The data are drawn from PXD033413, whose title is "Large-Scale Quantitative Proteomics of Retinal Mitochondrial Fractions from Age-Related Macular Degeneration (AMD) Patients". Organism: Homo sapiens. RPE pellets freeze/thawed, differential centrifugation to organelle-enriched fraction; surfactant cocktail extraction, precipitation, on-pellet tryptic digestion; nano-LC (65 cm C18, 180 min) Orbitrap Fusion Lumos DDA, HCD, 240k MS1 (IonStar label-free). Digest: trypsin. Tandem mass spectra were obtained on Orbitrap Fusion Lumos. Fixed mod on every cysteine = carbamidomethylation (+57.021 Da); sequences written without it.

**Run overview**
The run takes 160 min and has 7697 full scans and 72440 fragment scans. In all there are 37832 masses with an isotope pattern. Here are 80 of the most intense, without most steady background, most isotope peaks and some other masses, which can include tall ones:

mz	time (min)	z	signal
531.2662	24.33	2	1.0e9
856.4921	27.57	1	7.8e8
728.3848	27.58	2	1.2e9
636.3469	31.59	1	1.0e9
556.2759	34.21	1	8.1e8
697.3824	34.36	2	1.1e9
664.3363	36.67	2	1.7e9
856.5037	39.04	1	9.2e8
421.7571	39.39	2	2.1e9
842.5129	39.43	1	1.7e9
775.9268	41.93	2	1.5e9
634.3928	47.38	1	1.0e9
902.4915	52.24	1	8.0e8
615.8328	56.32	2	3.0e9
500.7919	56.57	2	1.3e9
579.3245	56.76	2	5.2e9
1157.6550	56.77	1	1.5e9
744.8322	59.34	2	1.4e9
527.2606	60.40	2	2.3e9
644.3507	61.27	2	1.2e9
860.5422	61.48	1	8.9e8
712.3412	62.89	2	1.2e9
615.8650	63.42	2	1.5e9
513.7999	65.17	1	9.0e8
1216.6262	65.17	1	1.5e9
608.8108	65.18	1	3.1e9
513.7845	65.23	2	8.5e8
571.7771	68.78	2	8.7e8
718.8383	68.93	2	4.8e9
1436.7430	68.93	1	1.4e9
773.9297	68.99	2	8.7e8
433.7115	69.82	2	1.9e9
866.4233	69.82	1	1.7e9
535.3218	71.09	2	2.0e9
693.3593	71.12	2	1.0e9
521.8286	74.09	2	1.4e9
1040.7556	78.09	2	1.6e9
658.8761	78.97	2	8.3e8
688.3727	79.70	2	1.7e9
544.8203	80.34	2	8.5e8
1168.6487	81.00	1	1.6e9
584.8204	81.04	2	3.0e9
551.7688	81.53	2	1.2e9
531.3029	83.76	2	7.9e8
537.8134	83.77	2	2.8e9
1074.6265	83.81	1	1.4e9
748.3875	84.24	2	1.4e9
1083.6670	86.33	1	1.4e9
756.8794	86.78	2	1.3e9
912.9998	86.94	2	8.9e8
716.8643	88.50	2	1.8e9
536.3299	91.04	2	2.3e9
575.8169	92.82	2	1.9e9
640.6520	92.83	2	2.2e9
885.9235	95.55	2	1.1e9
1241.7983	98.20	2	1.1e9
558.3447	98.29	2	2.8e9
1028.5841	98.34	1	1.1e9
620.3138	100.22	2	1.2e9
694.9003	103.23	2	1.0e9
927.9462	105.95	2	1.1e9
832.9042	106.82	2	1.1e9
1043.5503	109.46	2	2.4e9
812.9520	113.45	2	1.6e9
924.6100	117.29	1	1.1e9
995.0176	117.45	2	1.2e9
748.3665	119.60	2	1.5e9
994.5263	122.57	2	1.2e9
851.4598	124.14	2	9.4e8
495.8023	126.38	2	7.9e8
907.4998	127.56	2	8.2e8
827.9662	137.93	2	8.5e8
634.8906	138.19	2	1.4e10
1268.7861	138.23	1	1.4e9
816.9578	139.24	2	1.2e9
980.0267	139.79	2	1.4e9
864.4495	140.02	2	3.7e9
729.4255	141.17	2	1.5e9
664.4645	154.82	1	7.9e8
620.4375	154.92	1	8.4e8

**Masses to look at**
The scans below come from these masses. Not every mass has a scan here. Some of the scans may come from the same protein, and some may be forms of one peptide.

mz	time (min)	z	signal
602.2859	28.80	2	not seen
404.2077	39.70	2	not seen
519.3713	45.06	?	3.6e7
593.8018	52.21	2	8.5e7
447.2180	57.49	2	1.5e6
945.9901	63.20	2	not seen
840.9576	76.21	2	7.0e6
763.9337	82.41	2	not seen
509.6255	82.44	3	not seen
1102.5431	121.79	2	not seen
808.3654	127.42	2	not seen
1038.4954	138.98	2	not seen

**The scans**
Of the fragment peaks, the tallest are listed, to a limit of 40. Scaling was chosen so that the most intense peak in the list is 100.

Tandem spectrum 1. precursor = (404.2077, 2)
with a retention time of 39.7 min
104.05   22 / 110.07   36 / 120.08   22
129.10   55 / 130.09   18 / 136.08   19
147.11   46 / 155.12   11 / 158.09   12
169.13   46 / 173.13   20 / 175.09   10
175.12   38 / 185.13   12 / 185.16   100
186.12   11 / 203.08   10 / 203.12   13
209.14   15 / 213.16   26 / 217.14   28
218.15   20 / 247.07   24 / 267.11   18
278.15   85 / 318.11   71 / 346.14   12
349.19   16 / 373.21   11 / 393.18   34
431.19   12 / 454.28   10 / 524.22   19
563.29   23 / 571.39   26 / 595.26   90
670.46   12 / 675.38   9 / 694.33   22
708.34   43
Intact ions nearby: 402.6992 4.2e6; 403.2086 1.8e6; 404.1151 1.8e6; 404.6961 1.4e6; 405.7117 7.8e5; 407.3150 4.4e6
Annotated peaks:
185.16,a(2)
595.26,y(5)
278.15,y(2)
318.11,internal AMD
129.10,y(1)-H2O
147.11,y(1)
708.34,y(6)
393.18,y(3)
213.16,b(2)
247.07,internal MD
104.05,imm. M
524.22,y(4)
130.09,y(1)-NH3
431.19,internal LAMD
185.13,internal LA
175.09,internal AM-CO
203.08,internal AM
Putative IDs:
1. VLAMDMK (99%)
From: Bifunctional epoxide hydrolase 2 (EPHX2, P34913)

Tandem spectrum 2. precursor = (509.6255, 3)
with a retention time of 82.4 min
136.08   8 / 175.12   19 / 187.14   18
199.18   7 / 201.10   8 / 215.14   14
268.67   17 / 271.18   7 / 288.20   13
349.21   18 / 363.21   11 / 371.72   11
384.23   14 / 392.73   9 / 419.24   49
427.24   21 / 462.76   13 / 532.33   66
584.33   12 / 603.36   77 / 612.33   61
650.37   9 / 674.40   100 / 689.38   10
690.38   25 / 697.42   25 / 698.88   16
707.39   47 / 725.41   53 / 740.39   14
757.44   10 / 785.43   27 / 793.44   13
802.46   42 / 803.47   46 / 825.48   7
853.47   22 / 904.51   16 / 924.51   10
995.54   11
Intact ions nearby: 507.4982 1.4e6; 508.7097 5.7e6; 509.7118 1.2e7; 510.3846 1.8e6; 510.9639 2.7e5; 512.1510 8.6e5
Annotated peaks:
674.40,y(6)
603.36,y(5)
532.33,y(4)
612.33,b(5)
725.41,b(6)
419.24,y(3)
707.39,y(12)^2
802.46,y(7)
785.43,y(7)-NH3
697.42,a(6)
853.47,b(7)
427.24,b(7)^2
175.12,y(1)
698.88,y(12)-NH3^2
384.23,b(3)
288.20,y(2)
462.76,b(8)^2
584.33,a(5)
995.54,b(9)
363.21,b(6)^2
924.51,b(8)
650.37,y(11)^2
825.48,a(7)
271.18,y(2)-NH3
Putative IDs:
1. INRPMLQAALMLR (99%)
From: Bifunctional epoxide hydrolase 2 (EPHX2, P34913)

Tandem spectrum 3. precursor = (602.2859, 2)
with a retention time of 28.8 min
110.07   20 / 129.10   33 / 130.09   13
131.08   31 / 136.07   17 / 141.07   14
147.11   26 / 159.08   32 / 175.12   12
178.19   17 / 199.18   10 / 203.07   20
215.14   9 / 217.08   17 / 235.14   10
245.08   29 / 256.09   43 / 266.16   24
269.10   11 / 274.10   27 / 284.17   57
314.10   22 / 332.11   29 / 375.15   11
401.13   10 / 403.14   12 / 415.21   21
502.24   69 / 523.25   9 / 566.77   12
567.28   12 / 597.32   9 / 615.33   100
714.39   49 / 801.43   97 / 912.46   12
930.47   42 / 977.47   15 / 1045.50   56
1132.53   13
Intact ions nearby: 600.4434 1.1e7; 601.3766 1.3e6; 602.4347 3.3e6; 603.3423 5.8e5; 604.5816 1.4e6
Annotated peaks:
615.33,y(5)
801.43,y(7)
502.24,y(4)
284.17,y(2)
1045.50,y(9)
714.39,y(6)
256.09,b(3)-H2O
930.47,y(8)
129.10,y(1)-H2O
159.08,b(2)
131.08,a(2)
332.11,internal SDE
245.08,internal DE
274.10,b(3)
147.11,y(1)
266.16,y(2)-H2O
314.10,internal SDE-H2O
415.21,y(3)
203.07,internal SD
110.07,imm. H
217.08,internal ES
141.07,b(2)-H2O
1132.53,y(10)
130.09,y(1)-NH3
566.77,y(10)^2
403.14,b(4)
912.46,y(8)-H2O
269.10,internal MH
375.15,a(4)
597.32,y(5)-H2O
523.25,y(9)^2
Putative IDs:
1. ASDESVLSMHK (99%)
From: Bifunctional epoxide hydrolase 2 (EPHX2, P34913)

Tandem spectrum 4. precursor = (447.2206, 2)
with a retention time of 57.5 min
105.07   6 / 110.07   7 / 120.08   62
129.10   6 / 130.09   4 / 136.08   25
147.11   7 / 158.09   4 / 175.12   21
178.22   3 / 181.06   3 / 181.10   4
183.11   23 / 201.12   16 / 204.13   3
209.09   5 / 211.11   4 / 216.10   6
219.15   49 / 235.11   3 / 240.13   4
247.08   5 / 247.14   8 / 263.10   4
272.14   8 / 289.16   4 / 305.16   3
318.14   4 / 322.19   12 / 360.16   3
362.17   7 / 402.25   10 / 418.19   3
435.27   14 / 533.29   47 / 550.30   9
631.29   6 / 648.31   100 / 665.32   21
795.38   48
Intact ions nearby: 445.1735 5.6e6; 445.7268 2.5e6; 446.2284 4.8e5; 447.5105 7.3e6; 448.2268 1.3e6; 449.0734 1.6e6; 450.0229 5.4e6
Annotated peaks:
120.08,imm. F
665.32,y(5)
175.12,y(1)
201.12,a(2)
435.27,y(3)
322.19,y(2)
550.30,y(4)
158.09,y(1)-NH3
211.11,b(2)-H2O
305.16,y(2)-NH3
Putative IDs:
1. EVDDLFR (99%)
From: Calmodulin-like protein 4 (CALML4, Q96GE6)
Likely also present: VFDMLNR/2 at m/z 447.73, with b(2) 247.14, y(2) 289.16, b(3) 362.17, y(3) 402.25, y(4) 533.29, y(5) 648.31, y(6) 795.38

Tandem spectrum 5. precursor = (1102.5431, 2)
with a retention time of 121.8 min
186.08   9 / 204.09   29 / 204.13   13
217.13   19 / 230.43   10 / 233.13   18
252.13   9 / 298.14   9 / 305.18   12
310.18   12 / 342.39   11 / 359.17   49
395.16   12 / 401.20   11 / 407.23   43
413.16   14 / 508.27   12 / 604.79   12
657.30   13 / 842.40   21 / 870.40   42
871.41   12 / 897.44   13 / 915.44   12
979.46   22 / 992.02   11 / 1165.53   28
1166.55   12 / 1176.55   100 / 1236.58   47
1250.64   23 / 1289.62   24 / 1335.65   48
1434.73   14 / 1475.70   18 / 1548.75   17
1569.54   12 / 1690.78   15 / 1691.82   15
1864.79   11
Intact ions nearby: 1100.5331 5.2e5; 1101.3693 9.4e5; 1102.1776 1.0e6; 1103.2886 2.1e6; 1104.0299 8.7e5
Annotated peaks:
1176.55,y(9)
1289.62,y(10)
1475.70,y(11)
1690.78,y(13)
897.44,b(8)-H2O
915.44,b(8)
401.20,b(4)
Putative IDs:
1. GEITLSQWIPLMEENCRK (90%)
From: Bifunctional epoxide hydrolase 2 (EPHX2, P34913)

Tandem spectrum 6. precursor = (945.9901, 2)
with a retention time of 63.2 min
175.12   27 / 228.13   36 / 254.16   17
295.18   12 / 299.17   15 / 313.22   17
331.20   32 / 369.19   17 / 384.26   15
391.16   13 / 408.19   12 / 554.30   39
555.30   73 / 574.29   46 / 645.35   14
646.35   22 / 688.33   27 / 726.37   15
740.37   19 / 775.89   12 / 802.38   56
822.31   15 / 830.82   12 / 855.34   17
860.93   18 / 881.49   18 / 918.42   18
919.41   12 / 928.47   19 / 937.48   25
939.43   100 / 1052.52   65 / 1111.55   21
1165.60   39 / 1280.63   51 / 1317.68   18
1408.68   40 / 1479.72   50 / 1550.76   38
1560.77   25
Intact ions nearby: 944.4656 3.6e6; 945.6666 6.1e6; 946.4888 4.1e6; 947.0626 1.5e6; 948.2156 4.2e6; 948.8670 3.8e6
Annotated peaks:
939.43,y(8)
1052.52,y(9)
802.38,y(7)
1280.63,y(11)
1479.72,y(13)
574.29,y(5)
1408.68,y(12)
1165.60,y(10)
1550.76,y(14)
228.13,b(3)
175.12,y(1)
688.33,y(6)
937.48,precursor-NH3^2
740.37,y(13)^2
860.93,y(16)^2
1317.68,b(13)
726.37,b(8)
775.89,y(14)^2
Putative IDs:
1. GIGLAAQDILHNNPSSQR (99%)
From: Magnesium transporter NIPA1 (NIPA1, Q7RTP0)

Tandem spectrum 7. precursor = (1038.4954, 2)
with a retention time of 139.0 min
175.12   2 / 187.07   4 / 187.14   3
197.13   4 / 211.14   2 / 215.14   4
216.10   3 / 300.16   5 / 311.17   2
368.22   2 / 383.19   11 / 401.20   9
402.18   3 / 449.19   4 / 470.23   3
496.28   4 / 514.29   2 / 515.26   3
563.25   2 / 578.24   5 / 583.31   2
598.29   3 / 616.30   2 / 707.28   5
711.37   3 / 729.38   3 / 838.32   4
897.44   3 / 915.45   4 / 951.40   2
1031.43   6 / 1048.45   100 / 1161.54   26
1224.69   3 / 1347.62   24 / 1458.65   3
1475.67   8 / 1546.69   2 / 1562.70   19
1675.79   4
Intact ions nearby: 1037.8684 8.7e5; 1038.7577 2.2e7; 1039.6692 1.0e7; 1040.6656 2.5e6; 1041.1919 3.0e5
Against scan 5, the neutral mass is about 128.10 Da lighter. Recurring here: that scan's b(4) and b(8). Moved by the same mass: scan 5's y(9) to 1048.45 (y(8) here), y(10) to 1161.54 (y(9) here), y(11) to 1347.62 (y(10) here), y(13) to 1562.70 (y(12) here).
Annotated peaks:
1048.45,y(8)
1161.54,y(9)
1347.62,y(10)
1562.70,y(12)
383.19,b(4)-H2O
401.20,b(4)
1475.67,y(11)
1031.43,y(8)-NH3
707.28,y(5)
300.16,b(3)
578.24,y(4)
915.45,b(8)
838.32,y(6)
449.19,y(3)
187.07,b(2)
496.28,b(5)-H2O
215.14,internal IT
197.13,internal IT-H2O
1675.79,y(13)
187.14,internal IT-CO
729.38,b(7)
711.37,b(7)-H2O
216.10,internal SQ
515.26,internal LSQW
897.44,b(8)-H2O
1458.65,y(11)-NH3
402.18,internal SQW
514.29,b(5)
175.12,y(1)
583.31,b(6)-H2O
951.40,y(7)
211.14,internal IP
Putative IDs:
1. GEITLSQWIPLMEENCR (99%)
From: Bifunctional epoxide hydrolase 2 (EPHX2, P34913)

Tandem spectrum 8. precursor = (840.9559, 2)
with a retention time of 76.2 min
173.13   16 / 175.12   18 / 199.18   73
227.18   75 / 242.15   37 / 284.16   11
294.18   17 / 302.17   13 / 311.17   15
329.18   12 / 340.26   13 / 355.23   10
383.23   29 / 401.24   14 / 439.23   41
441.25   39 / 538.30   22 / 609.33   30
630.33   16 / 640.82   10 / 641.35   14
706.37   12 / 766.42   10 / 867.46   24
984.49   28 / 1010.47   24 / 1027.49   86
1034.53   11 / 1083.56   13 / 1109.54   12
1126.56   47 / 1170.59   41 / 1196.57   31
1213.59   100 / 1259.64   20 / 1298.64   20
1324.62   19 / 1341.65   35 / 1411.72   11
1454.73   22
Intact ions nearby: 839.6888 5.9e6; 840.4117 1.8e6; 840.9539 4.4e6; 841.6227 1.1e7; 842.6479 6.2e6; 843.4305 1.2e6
Annotated peaks:
1213.59,y(10)
1027.49,y(8)
227.18,b(2)
199.18,a(2)
1126.56,y(9)
439.23,y(3)
242.15,internal LQ
1341.65,y(11)
1196.57,y(10)-NH3
609.33,y(5)
1010.47,y(8)-NH3
867.46,y(7)
1454.73,y(12)
538.30,y(4)
1324.62,y(11)-NH3
175.12,y(1)
311.17,internal LQS-H2O
340.26,b(3)
1109.54,y(9)-NH3
329.18,internal LQS
766.42,y(6)
355.23,internal ILQ
Putative IDs:
1. LILQSVCTR[Deamidated]AVTYR (90%)
From: Integrin beta-8 (ITGB8, P26012)

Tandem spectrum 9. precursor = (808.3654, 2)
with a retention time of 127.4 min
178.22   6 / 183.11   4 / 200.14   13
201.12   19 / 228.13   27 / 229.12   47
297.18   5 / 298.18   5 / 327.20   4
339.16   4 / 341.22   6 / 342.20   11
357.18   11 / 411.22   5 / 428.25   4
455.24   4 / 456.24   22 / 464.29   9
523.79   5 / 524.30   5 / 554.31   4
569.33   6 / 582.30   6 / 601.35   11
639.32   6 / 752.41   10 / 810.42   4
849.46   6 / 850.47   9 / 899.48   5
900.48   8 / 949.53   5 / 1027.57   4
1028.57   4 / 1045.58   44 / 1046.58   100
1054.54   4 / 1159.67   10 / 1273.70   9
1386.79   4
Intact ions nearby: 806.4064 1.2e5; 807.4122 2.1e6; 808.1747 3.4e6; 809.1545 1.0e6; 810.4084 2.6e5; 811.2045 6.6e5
Annotated peaks:
1054.54,y(8)
810.42,y(6)
Putative IDs:
1. GCDTQMIYDMLLR (60%)
From: Cyclic nucleotide-gated channel beta-3 (CNGB3, Q9NQW8), if the peptide is right

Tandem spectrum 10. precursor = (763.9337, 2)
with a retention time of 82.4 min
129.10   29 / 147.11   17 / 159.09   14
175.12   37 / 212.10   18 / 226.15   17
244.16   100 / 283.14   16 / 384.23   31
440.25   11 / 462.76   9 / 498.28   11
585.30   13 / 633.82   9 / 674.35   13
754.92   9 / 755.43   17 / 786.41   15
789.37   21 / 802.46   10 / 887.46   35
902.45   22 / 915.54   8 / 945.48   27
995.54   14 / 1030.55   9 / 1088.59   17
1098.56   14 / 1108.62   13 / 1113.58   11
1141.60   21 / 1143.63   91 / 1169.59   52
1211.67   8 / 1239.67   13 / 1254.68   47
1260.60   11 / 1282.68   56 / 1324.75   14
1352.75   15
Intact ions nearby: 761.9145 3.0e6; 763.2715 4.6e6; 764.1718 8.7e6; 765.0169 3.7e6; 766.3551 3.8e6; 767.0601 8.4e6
Same neutral mass as scan 2, at another charge and at about the same time. The peaks in common include that scan's b(3), b(8)^2, b(9), y(1) and y(7).
Annotated peaks:
1143.63,y(10)
175.12,y(1)
384.23,b(3)
755.43,precursor-NH3^2
1352.75,b(12)
1324.75,a(12)
995.54,b(9)
1239.67,b(11)
1108.62,b(10)
498.28,b(9)^2
802.46,y(7)
462.76,b(8)^2
1211.67,a(11)
915.54,y(8)
Putative IDs:
1. INRPMLQAALMLR (99%)
From: Bifunctional epoxide hydrolase 2 (EPHX2, P34913)

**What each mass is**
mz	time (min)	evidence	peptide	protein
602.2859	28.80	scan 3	ASDESVLSMHK	EPHX2
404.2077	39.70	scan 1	VLAMDMK	EPHX2
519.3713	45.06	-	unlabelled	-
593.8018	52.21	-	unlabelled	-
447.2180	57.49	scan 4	EVDDLFR	CALML4
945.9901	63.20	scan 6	GIGLAAQDILHNNPSSQR	NIPA1
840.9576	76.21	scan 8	LILQSVCTR[Deamidated]AVTYR	ITGB8
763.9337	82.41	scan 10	INRPMLQAALMLR	EPHX2
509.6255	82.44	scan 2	INRPMLQAALMLR	EPHX2
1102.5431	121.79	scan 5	GEITLSQWIPLMEENCRK	EPHX2
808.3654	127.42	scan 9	GCDTQMIYDMLLR (uncertain)	CNGB3, if the peptide is right
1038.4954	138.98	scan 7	GEITLSQWIPLMEENCR	EPHX2

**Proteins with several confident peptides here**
- Scans 1, 2, 3, 5, 7 and 10: 5 peptides of Bifunctional epoxide hydrolase 2 (EPHX2, P34913). These scans cover residues 56-73, 101-113, 288-294 and 411-421 of its 555 residues.